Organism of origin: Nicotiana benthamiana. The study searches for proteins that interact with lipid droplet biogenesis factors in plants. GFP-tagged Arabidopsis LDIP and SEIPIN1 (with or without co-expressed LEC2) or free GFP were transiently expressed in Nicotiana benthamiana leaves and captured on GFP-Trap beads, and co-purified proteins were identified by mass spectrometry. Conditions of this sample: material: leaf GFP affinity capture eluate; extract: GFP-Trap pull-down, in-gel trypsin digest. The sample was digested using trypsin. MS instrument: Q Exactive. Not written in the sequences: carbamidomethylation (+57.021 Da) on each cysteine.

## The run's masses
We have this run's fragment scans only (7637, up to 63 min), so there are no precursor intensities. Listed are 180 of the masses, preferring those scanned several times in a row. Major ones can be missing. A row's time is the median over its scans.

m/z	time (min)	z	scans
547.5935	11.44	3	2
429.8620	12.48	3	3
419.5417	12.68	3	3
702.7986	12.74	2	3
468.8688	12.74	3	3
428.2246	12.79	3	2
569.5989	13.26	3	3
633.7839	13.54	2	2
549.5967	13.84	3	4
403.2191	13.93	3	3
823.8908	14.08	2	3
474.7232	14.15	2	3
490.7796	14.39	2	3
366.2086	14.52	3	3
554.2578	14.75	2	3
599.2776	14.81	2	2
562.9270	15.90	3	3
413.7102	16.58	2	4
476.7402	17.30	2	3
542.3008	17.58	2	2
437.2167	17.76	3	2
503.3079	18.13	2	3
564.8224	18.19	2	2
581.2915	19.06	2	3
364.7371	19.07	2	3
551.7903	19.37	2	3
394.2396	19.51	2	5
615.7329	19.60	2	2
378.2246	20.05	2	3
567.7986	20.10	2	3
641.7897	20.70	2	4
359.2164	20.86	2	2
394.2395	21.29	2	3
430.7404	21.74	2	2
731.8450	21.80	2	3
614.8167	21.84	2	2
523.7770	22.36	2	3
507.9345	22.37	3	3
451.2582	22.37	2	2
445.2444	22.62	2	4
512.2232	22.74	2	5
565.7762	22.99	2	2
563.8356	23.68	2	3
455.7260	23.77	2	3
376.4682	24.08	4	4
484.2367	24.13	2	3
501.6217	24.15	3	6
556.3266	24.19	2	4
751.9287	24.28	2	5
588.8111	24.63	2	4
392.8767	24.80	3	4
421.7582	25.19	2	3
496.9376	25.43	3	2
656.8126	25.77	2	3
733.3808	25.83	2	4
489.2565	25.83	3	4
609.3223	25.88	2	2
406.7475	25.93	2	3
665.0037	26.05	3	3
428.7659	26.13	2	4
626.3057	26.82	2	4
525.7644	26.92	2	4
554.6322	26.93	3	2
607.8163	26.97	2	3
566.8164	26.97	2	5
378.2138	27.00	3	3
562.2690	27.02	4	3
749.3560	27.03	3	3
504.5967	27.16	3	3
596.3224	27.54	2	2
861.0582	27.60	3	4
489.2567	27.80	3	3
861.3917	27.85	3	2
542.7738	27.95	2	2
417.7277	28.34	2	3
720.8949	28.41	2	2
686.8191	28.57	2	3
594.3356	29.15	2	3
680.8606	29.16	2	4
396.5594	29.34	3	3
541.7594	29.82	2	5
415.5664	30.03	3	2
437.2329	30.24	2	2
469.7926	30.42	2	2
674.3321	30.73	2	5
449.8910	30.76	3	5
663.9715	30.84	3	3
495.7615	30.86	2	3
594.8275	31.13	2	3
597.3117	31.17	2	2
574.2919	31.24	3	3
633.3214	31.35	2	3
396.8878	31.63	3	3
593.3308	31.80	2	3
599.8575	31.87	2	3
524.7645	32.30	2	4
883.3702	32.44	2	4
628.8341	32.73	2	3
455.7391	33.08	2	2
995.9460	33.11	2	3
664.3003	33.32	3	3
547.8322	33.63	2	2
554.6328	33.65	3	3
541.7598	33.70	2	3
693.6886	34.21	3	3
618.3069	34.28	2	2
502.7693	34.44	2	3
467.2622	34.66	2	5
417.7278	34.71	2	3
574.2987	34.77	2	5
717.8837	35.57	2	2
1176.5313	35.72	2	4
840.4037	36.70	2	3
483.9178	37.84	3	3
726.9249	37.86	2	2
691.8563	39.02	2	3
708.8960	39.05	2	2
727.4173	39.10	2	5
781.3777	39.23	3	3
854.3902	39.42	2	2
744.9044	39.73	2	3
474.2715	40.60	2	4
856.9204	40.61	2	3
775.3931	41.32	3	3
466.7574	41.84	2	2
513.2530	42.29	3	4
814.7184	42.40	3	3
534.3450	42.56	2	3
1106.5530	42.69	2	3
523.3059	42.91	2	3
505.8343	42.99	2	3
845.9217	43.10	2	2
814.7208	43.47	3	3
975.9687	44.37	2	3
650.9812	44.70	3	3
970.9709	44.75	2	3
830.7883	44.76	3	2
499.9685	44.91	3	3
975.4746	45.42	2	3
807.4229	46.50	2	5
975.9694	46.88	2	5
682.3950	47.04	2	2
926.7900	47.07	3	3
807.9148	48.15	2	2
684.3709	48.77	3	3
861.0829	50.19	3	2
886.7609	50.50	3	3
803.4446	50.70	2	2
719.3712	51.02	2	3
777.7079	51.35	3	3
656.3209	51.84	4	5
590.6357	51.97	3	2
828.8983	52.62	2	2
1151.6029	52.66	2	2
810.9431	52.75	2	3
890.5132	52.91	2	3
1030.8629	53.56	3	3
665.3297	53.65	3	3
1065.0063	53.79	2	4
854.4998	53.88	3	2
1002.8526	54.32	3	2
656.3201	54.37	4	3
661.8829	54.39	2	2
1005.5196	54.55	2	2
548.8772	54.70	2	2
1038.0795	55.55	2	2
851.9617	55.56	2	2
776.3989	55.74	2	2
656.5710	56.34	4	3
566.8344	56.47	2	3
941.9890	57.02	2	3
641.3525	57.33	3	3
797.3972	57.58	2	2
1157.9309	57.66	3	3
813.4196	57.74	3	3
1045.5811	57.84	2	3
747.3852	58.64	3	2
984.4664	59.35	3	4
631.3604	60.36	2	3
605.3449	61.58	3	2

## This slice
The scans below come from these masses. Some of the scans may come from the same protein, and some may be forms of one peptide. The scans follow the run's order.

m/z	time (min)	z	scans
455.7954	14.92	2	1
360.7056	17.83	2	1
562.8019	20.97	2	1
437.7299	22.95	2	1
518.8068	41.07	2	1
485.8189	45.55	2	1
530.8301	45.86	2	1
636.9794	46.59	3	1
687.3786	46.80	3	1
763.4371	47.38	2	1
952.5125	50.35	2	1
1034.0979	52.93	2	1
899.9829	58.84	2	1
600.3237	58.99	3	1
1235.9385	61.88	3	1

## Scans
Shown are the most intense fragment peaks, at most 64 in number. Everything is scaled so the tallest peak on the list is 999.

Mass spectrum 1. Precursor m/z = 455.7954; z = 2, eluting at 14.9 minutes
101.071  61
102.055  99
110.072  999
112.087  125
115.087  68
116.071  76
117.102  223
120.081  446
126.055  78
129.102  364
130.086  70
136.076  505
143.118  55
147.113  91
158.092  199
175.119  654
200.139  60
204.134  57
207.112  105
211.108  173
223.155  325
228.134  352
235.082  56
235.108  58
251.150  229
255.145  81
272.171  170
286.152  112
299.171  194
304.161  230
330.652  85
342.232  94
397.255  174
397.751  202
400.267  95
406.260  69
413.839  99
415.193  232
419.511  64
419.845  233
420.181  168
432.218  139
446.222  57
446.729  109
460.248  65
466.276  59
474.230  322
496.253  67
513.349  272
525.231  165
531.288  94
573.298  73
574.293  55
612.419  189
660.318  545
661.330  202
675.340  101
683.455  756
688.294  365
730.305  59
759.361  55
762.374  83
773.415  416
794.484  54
Interpreted peaks:
- 101.071: immonium Q
- 112.087: immonium R-NH3
- 158.092: y1-NH3
- 175.119: y1
- 200.139: a2
- 211.108: b2-NH3
- 228.134: b2
- 255.145: y2-NH3
- 272.171: y2
- 299.171: b3
- 342.232: y6++
- 397.751: y7-NH3++
- 400.267: y3
- 406.260: y7++
- 513.349: y4
- 612.419: y5
- 683.455: y6
- 794.484: y7-NH3
Call: VQAVLKPR (firm, 99%)
Source protein: Protease Do-like 2, chloroplastic isoform X1 (LOC107816989, A0A1S4CAS5, Nicotiana tabacum)
Likely co-fragmented peptide: FSTNTSPR [z=2] - b2 235.108, y4 460.248, y5 574.293, y6 675.340, y7 762.374

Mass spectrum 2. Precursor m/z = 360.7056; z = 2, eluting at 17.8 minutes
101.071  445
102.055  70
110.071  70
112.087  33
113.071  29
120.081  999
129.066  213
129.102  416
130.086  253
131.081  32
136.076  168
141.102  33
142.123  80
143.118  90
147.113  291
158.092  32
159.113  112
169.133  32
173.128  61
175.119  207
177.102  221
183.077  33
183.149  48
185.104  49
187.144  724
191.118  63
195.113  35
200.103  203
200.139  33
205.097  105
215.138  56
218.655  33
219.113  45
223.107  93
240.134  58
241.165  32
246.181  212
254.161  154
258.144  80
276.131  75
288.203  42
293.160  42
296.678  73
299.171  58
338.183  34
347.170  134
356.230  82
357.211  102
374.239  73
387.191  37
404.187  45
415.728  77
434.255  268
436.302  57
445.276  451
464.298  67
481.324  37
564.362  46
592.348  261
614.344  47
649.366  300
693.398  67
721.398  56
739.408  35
Interpreted peaks:
- 101.071: a2
- 120.081: immonium F
- 129.066: b2
- 129.102: y1-H2O
- 130.086: y1-NH3
- 147.113: y1
- 177.102: internal-GF-CO
- 191.118: internal-FA-CO
- 200.103: internal-AQ
- 205.097: internal-GF
- 219.113: internal-FA
- 246.181: y2
- 276.131: b3
- 296.678: y5++
- 299.171: internal-AQV
- 347.170: b4
- 356.230: y3-H2O
- 357.211: y3-NH3
- 374.239: y3
- 445.276: y4
- 592.348: y5
- 649.366: y6
Call: AGFAQVK (firm, 99%)
Source protein: 2-methyl-6-phytyl-1,4-hydroquinone methyltransferase, chloroplastic-like (LOC104210164, A0A1U7UX01, Nicotiana sylvestris)

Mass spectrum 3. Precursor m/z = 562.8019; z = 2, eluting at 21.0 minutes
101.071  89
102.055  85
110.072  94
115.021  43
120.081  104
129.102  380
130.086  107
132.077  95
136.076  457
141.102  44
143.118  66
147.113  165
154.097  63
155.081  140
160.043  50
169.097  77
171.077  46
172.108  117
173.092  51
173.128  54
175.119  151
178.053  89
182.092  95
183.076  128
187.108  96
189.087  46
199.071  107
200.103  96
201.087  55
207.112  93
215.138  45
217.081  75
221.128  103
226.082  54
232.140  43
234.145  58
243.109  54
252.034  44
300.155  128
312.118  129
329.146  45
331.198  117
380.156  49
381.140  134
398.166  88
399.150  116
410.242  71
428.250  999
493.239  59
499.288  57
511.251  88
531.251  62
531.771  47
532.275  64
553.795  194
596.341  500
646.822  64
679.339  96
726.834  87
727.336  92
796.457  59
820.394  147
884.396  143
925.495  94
Interpreted peaks:
- 101.071: a1
- 102.055: immonium E
- 129.102: y1-H2O
- 130.086: y1-NH3
- 141.102: internal-PA-CO
- 147.113: y1
- 169.097: internal-PA
- 172.108: a2
- 173.092: internal-AE-CO
- 182.092: b2-H2O
- 183.076: b2-NH3
- 189.087: internal-ES-CO
- 199.071: internal-ES-H2O
- 200.103: b2
- 201.087: internal-AE
- 217.081: internal-ES
- 234.145: y2
- 312.118: b3-NH3
- 329.146: b3
- 331.198: y3
- 398.166: b4-H2O
- 399.150: b4-NH3
- 410.242: y4-H2O
- 428.250: y4
- 499.288: y5
- 511.251: b5-H2O
- 553.795: precursor-H2O++
- 596.341: y6
- 679.339: b7-H2O
- 796.457: y8
- 925.495: y9
Call: QAESIPAPPSK (firm, 99%)
Source protein: Elongation factor 1-gamma 2-like isoform X2 (LOC104224913, A0A1U7W8J3, Nicotiana sylvestris)

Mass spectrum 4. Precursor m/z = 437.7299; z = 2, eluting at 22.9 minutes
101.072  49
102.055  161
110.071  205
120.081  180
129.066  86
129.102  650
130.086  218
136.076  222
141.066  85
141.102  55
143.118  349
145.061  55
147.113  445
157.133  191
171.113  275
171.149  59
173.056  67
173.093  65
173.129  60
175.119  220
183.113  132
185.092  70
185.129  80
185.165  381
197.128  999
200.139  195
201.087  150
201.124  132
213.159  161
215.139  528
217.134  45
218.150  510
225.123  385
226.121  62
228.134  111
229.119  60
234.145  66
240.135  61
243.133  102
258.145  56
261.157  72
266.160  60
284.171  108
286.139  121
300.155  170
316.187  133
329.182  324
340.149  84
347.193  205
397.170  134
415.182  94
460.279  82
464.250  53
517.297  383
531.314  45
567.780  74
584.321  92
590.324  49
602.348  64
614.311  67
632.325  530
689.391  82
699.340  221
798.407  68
Interpreted peaks:
- 102.055: a1
- 129.102: y1-H2O
- 130.086: y1-NH3
- 147.113: y1
- 200.139: y2-H2O
- 201.124: y2-NH3
- 215.139: a2
- 218.150: y2
- 225.123: b2-H2O
- 243.133: b2
- 286.139: internal-LDG
- 300.155: internal-GLE
- 329.182: y3-H2O
- 340.149: b3-H2O
- 347.193: y3
- 397.170: b4-H2O
- 415.182: b4
- 460.279: y4
- 517.297: y5
- 614.311: y6-H2O
- 632.325: y6
Call: ELDGLEAK (firm, 99%)
Source protein: argininosuccinate synthase (LOC104221286, A0A1U7W8P4, Nicotiana sylvestris)

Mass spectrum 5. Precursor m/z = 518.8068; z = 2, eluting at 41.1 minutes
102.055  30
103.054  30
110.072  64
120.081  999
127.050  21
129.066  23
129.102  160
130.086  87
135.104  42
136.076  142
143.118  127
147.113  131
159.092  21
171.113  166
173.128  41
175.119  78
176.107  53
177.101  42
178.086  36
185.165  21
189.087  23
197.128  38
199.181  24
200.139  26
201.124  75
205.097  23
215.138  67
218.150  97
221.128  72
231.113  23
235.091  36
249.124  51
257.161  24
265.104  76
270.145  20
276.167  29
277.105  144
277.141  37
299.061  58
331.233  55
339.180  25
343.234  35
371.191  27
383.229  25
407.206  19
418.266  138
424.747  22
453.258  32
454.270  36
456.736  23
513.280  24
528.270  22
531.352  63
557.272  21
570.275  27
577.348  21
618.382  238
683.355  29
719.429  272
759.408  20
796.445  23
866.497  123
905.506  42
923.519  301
Interpreted peaks:
- 120.081: immonium F
- 129.102: y1-H2O
- 130.086: y1-NH3
- 143.118: a2
- 147.113: y1
- 171.113: b2
- 177.101: internal-GF-CO
- 189.087: internal-TS
- 200.139: y2-H2O
- 201.124: y2-NH3
- 205.097: internal-GF
- 218.150: y2
- 221.128: internal-FT-CO
- 231.113: internal-FT-H2O
- 249.124: internal-FT
- 331.233: y3
- 418.266: y4
- 424.747: y8-H2O++
- 453.258: y9-H2O++
- 531.352: y5
- 618.382: y6
- 719.429: y7
- 866.497: y8
- 905.506: y9-H2O
- 923.519: y9
Call: LGFTSLSLAK (firm, 99%)
Source protein: Dolichyl-diphosphooligosaccharide--protein glycosyltransferase 48 kDa subunit (LOC104248945, A0A1U7YNN8, Nicotiana sylvestris)

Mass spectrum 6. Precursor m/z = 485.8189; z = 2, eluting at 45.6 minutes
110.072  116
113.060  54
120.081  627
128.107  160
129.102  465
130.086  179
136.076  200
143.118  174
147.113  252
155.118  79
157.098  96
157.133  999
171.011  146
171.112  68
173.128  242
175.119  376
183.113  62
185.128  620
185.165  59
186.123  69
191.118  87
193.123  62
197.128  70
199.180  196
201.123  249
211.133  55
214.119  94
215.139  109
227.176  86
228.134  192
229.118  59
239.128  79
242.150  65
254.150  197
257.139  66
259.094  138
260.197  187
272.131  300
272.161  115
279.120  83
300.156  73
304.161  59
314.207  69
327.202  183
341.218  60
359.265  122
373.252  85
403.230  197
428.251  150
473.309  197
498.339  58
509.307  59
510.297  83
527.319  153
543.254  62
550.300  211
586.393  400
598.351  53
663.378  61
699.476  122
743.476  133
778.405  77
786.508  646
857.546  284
Interpreted peaks:
- 129.102: y1-H2O
- 130.086: y1-NH3
- 147.113: y1
- 157.133: a2
- 185.128: b2
- 254.150: b3-H2O
- 260.197: y2
- 272.161: b3
- 314.207: internal-SIL
- 327.202: internal-LNV
- 341.218: internal-ILN
- 359.265: y3
- 428.251: internal-SILN
- 473.309: y4
- 586.393: y5
- 699.476: y6
- 786.508: y7
- 857.546: y8
Call: LASILNVLK (firm, 99%)
Source protein: Phospholipase A-2-activating protein (LOC104248189, A0A1U7YF20, Nicotiana sylvestris)
Likely co-fragmented peptide: AFKDTIDLFVER [z=3] - y1 175.119, y2 304.161, y3 403.230, y4 550.300, y5 663.378, y6 778.405

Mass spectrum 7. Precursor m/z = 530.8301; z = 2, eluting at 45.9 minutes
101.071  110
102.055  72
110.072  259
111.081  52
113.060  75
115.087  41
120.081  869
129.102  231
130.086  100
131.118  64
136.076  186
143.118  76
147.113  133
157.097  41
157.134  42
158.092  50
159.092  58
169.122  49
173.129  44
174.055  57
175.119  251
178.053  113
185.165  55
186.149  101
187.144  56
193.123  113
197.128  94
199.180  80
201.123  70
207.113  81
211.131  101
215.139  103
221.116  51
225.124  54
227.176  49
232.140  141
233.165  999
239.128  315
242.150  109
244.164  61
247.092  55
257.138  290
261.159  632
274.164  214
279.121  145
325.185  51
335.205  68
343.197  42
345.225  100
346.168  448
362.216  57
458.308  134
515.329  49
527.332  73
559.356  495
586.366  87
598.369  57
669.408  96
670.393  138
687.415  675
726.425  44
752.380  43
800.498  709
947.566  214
Interpreted peaks:
- 101.071: immonium Q
- 120.081: immonium F
- 158.092: y1-NH3
- 175.119: y1
- 187.144: internal-TL-CO
- 197.128: internal-TL-H2O
- 199.180: internal-LI-CO
- 215.139: internal-TL
- 227.176: internal-LI
- 232.140: y2
- 233.165: a2
- 242.150: internal-IQ
- 261.159: b2
- 325.185: internal-IQT-H2O
- 335.205: y6-H2O++
- 343.197: internal-IQT
- 345.225: y3
- 458.308: y4
- 559.356: y5
- 669.408: y6-H2O
- 670.393: y6-NH3
- 687.415: y6
- 800.498: y7
- 947.566: y8
Call: IFIQTLIGR (firm, 99%)
Source protein: DNA-directed RNA polymerase subunit beta'' (rpoC2, Q3C1G9, Nicotiana sylvestris)

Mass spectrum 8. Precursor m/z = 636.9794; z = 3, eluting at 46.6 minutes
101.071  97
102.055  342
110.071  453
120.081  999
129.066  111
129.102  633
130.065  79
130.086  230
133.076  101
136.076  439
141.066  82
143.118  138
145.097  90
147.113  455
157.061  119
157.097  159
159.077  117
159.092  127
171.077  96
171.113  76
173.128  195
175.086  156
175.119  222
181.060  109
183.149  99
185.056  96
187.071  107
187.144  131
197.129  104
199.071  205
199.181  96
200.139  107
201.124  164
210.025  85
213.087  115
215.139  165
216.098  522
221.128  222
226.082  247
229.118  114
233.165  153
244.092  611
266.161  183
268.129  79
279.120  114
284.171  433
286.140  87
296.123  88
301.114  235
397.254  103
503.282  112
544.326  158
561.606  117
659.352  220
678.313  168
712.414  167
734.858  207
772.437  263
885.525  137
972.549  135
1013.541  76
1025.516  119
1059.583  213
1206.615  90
Interpreted peaks: -
Call: none found

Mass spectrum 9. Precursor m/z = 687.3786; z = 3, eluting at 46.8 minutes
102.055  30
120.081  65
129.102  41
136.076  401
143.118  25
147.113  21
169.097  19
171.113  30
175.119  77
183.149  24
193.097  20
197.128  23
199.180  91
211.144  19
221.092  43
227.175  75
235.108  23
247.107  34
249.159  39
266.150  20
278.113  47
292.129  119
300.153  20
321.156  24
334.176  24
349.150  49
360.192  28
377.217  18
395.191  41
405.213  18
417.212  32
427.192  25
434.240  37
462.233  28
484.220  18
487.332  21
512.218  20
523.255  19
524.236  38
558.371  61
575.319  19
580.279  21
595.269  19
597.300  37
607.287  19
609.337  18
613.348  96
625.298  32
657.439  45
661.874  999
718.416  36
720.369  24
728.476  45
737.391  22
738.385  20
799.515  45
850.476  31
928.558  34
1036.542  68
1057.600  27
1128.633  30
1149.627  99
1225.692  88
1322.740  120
Interpreted peaks:
- 102.055: immonium E
- 136.076: immonium Y
- 143.118: a2
- 169.097: internal-PA
- 171.113: b2
- 175.119: y1
- 183.149: internal-IP-CO
- 193.097: internal-GY-CO
- 211.144: internal-IP
- 221.092: internal-GY
- 235.108: internal-AY
- 266.150: internal-PPA
- 278.113: internal-GYG
- 292.129: internal-YGA
- 334.176: b3
- 349.150: internal-GYGA
- 395.191: internal-PPAE
- 405.213: internal-GAYI
- 434.240: a5
- 462.233: b5
- 487.332: y4
- 524.236: internal-PPAEE
- 558.371: y5
- 595.269: internal-PPAEEA
- 597.300: a6
- 607.287: b6-H2O
- 613.348: y12++
- 625.298: b6
- 657.439: y6
- 661.874: y13++
- 718.416: y14++
- 720.369: b7-H2O
- 728.476: y7
- 738.385: b7
- 799.515: y8
- 928.558: y9
- 1057.600: y10
- 1128.633: y11
- 1225.692: y12
- 1322.740: y13
Call: LGYGAYIPPAEEAAVAALKR (firm, 99%)
Source protein: a variant or close relative of Elongation factor 1-gamma 2-like isoform X2 (LOC104224913, A0A1U7W8J3, Nicotiana sylvestris)

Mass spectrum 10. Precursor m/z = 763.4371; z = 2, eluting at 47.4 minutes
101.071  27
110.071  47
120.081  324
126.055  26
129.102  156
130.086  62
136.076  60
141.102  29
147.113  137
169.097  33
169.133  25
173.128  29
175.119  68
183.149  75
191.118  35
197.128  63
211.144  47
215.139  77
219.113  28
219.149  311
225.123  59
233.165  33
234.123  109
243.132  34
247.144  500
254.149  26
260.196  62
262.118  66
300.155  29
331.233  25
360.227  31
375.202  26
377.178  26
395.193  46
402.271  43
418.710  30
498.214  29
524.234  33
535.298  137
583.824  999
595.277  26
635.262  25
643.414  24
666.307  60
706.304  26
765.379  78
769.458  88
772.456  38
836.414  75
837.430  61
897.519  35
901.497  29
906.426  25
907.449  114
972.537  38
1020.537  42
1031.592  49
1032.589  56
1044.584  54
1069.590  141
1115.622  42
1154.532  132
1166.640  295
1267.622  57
Interpreted peaks:
- 120.081: immonium F
- 129.102: y1-H2O
- 130.086: y1-NH3
- 141.102: internal-PA-CO
- 147.113: y1
- 169.097: internal-PA
- 183.149: internal-IP-CO
- 211.144: internal-IP
- 219.149: a2
- 247.144: b2
- 260.196: y2
- 331.233: y3
- 360.227: b3
- 395.193: internal-PPAE
- 402.271: y4
- 524.234: internal-PPAEE
- 535.298: y11++
- 583.824: y12++
- 643.414: y7
- 772.456: y8
- 901.497: y9
- 972.537: y10
- 1069.590: y11
- 1166.640: y12
Call: VFIPPAEEAAVAALK (firm, 99%)
Source protein: Elongation factor 1-gamma 2-like isoform X2 (LOC104224913, A0A1U7W8J3, Nicotiana sylvestris)

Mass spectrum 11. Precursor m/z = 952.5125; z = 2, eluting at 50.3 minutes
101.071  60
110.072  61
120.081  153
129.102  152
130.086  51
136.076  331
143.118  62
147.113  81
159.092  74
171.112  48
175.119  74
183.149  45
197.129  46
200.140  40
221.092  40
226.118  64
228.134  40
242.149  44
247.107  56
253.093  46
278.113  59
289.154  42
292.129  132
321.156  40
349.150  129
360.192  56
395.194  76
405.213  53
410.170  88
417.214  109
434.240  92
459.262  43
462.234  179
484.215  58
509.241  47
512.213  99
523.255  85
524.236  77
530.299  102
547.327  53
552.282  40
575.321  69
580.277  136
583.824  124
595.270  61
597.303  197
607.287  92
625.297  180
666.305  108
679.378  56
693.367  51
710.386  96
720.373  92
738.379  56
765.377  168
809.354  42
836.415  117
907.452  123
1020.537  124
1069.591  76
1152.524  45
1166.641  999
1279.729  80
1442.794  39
Compared with scan 9, the neutral mass is about 156.10 Da lighter. Recurring here: scan 9's b2, b5, b6 and b7. Moved by the same mass, divided by the ion's charge: scan 9's y12 to 1069.591 (y11 here), y13 to 1166.641 (y12 here), y13++ to 583.824 (y12++ here).
Interpreted peaks:
- 129.102: y1-H2O
- 130.086: y1-NH3
- 136.076: immonium Y
- 143.118: a2
- 147.113: y1
- 171.112: b2
- 221.092: internal-GY
- 242.149: internal-AAV
- 278.113: internal-GYG
- 292.129: internal-YGA
- 349.150: internal-GYGA
- 395.194: internal-PPAE
- 405.213: internal-GAYI
- 434.240: a5
- 462.234: b5
- 524.236: internal-PPAEE
- 583.824: y12++
- 595.270: internal-PPAEEA
- 597.303: a6
- 607.287: b6-H2O
- 625.297: b6
- 710.386: a7
- 720.373: b7-H2O
- 738.379: b7
- 1069.591: y11
- 1166.641: y12
- 1279.729: y13
- 1442.794: y14
Call: LGYGAYIPPAEEAAVAALK (good, 90%)
Source protein: a variant or close relative of Elongation factor 1-gamma 2-like isoform X2 (LOC104224913, A0A1U7W8J3, Nicotiana sylvestris)

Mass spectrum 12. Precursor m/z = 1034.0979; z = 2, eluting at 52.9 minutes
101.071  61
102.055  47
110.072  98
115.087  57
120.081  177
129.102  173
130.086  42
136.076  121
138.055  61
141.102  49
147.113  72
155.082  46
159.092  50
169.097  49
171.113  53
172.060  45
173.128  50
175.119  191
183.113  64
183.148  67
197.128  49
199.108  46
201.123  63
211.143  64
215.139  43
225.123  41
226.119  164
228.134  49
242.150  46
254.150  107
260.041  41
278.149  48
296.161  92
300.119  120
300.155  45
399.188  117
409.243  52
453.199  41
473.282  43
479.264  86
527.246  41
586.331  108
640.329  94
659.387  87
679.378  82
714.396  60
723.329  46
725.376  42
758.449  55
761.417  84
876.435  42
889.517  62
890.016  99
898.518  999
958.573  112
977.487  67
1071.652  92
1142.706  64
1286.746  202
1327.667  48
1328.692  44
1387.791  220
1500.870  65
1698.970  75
Interpreted peaks:
- 101.071: immonium Q
- 141.102: internal-AP-CO
- 169.097: internal-AP
- 171.113: internal-PT-CO
- 173.128: a2
- 175.119: y1
- 183.113: b2-H2O
- 197.128: internal-TL-H2O
- 199.108: internal-PT
- 201.123: b2
- 215.139: internal-TL
- 228.134: internal-VQ
- 254.150: b3-H2O
- 278.149: internal-PPT-H2O
- 296.161: internal-PPT
- 409.243: internal-PPTL
- 473.282: y4
- 659.387: y6
- 758.449: y7
- 889.517: y18-H2O++
- 890.016: y18-NH3++
- 898.518: y18++
- 958.573: y9
- 1071.652: y10
- 1142.706: y11
- 1286.746: y13
- 1387.791: y14
- 1500.870: y15
- 1698.970: y17
Call: LSAPPTLTGSAISLVSVVQAR (firm, 99%)
Source protein: Dolichyl-diphosphooligosaccharide--protein glycosyltransferase 48 kDa subunit (LOC104248945, A0A1U7YNN8, Nicotiana sylvestris)

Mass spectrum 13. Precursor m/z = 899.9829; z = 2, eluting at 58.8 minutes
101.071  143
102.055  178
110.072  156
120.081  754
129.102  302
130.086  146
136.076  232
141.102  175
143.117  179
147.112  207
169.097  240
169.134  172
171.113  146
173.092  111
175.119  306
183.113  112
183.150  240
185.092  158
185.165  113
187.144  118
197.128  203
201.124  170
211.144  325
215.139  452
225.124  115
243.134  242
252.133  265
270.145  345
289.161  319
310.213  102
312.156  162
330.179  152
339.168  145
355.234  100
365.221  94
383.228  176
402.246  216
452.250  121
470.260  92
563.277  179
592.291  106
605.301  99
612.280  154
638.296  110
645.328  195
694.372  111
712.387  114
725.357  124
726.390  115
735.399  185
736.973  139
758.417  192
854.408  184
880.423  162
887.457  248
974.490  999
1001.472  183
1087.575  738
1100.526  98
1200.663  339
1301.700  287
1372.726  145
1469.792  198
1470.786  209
Interpreted peaks:
- 102.055: a1
- 141.102: internal-PA-CO
- 143.117: internal-IG-CO
- 169.097: internal-PA
- 171.113: internal-IG
- 173.092: internal-AT
- 175.119: y1
- 183.113: internal-LS-H2O
- 185.092: internal-SP
- 201.124: internal-LS
- 215.139: a2
- 225.124: b2-H2O
- 243.134: b2
- 252.133: internal-PAT-H2O
- 270.145: internal-PAT
- 289.161: y3
- 312.156: b3-H2O
- 383.228: internal-PATL
- 402.246: y4
- 470.260: internal-LNEI
- 645.328: y6
- 694.372: b7-H2O
- 712.387: b7
- 726.390: y14-H2O++
- 735.399: y14++
- 758.417: y7
- 887.457: y8
- 974.490: y9
- 1087.575: y10
- 1200.663: y11
- 1301.700: y12
- 1372.726: y13
- 1469.792: y14
- 1470.786: y14 isotope
Call: ELSPATLLSELNEIGGR (firm, 99%)
Source protein: argininosuccinate synthase (LOC104221286, A0A1U7W8P4, Nicotiana sylvestris)

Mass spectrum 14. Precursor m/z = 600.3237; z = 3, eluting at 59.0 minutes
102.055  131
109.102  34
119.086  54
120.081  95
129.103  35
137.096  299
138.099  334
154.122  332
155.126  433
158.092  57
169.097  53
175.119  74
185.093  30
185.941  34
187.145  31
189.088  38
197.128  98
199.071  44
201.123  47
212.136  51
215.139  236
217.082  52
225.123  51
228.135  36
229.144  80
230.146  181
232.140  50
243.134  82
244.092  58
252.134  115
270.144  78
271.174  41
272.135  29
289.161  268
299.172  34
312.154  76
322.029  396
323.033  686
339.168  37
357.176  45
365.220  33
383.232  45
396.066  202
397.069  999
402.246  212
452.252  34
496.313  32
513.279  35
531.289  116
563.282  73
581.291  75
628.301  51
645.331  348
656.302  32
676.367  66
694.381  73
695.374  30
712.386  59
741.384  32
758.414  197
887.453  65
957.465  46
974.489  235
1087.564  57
Same neutral mass as scan 13, in a different charge state and at about the same time. Recurring here: that scan's y1, y3, y4, y6, y7, y8, y9 and y10.
Interpreted peaks:
- 102.055: a1
- 158.092: y1-NH3
- 175.119: y1
- 215.139: a2
- 225.123: b2-H2O
- 228.135: internal-IGG
- 232.140: y2
- 243.134: b2
- 252.134: internal-PAT-H2O
- 270.144: internal-PAT
- 272.135: y3-NH3
- 289.161: y3
- 312.154: b3-H2O
- 339.168: internal-ELN-H2O
- 357.176: internal-ELN
- 383.232: internal-PATL
- 402.246: y4
- 496.313: internal-PATLL
- 513.279: y5-H2O
- 531.289: y5
- 581.291: b6-H2O
- 628.301: y6-NH3
- 645.331: y6
- 694.381: b7-H2O
- 712.386: b7
- 741.384: y7-NH3
- 758.414: y7
- 887.453: y8
- 957.465: y9-NH3
- 974.489: y9
- 1087.564: y10
Call: ELSPATLLSELNEIGGR (firm, 99%)
Source protein: argininosuccinate synthase (LOC104221286, A0A1U7W8P4, Nicotiana sylvestris)

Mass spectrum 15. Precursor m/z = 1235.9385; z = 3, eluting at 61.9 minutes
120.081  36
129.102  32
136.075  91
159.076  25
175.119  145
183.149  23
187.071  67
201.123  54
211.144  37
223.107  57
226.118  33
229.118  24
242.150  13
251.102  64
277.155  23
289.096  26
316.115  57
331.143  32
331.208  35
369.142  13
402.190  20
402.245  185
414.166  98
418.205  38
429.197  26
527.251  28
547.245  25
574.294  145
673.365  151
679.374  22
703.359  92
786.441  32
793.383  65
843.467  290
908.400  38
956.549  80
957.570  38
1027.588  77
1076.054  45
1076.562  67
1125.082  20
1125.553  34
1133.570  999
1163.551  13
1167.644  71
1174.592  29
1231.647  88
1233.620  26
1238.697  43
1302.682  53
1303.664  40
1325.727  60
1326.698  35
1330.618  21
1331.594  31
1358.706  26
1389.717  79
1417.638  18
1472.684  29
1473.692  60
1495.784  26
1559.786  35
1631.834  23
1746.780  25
Interpreted peaks:
- 120.081: immonium F
- 136.075: immonium Y
- 159.076: internal-SA
- 175.119: y1
- 187.071: internal-DA
- 201.123: internal-LS
- 223.107: a2
- 242.150: internal-GLA
- 251.102: b2
- 277.155: internal-YL
- 289.096: internal-ACG
- 331.143: internal-CGL
- 331.208: y3
- 402.245: y4
- 414.166: b3
- 527.251: b4
- 574.294: y6
- 673.365: y7
- 786.441: y8
- 843.467: y9
- 956.549: y10
- 1027.588: y11
- 1167.644: y13-CH4SO
- 1231.647: y13
- 1302.682: y14
- 1330.618: b11
- 1389.717: y15
- 1417.638: b12
Call: SYYLFDGYAHLSSGLACGLAGLSAGM[Oxidation]AIGIVGDAGVR (good, 90%)
Source protein: V-type proton ATPase 16 kDa proteolipid subunit (Q40585, Nicotiana tabacum)

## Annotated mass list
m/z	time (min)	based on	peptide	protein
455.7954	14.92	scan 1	VQAVLKPR	Protease Do-like 2, chloroplastic isoform X1 (A0A1S4CAS5)
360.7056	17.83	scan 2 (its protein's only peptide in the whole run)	AGFAQVK	2-methyl-6-phytyl-1,4-hydroquinone methyltransferase, chloroplastic-like (A0A1U7UX01) (rests on one peptide)
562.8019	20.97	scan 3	QAESIPAPPSK	Elongation factor 1-gamma 2-like isoform X2 (A0A1U7W8J3)
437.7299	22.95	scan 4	ELDGLEAK	argininosuccinate synthase (A0A1U7W8P4)
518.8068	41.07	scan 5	LGFTSLSLAK	Dolichyl-diphosphooligosaccharide--protein glycosyltransferase 48 kDa subunit (A0A1U7YNN8)
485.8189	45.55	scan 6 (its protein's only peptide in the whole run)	LASILNVLK	Phospholipase A-2-activating protein (A0A1U7YF20) (rests on one peptide)
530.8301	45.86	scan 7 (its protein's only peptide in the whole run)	IFIQTLIGR	rpoC2 (rests on one peptide)
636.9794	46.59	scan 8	no label	-
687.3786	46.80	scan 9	LGYGAYIPPAEEAAVAALKR	a variant or close relative of Elongation factor 1-gamma 2-like isoform X2 (A0A1U7W8J3)
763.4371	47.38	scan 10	VFIPPAEEAAVAALK	Elongation factor 1-gamma 2-like isoform X2 (A0A1U7W8J3)
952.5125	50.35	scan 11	LGYGAYIPPAEEAAVAALK	a variant or close relative of Elongation factor 1-gamma 2-like isoform X2 (A0A1U7W8J3)
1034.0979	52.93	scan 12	LSAPPTLTGSAISLVSVVQAR	Dolichyl-diphosphooligosaccharide--protein glycosyltransferase 48 kDa subunit (A0A1U7YNN8)
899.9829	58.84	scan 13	ELSPATLLSELNEIGGR	argininosuccinate synthase (A0A1U7W8P4)
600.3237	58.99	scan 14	ELSPATLLSELNEIGGR	argininosuccinate synthase (A0A1U7W8P4)
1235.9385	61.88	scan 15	SYYLFDGYAHLSSGLACGLAGLSAGM[Oxidation]AIGIVGDAGVR	V-type proton ATPase 16 kDa proteolipid subunit (Q40585)

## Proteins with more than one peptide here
- Scans 3, 9, 10 and 11: 4 peptides of Elongation factor 1-gamma 2-like isoform X2 (LOC104224913, A0A1U7W8J3, Nicotiana sylvestris) or of its close relatives.
- Scans 4, 13 and 14: 2 peptides of argininosuccinate synthase (LOC104221286, A0A1U7W8P4, Nicotiana sylvestris). These scans cover residues 134-141 and 326-342 of its 491 residues.
- Scans 5 and 12: 2 peptides of Dolichyl-diphosphooligosaccharide--protein glycosyltransferase 48 kDa subunit (LOC104248945, A0A1U7YNN8, Nicotiana sylvestris). These scans cover residues 218-238 and 385-394 of its 438 residues.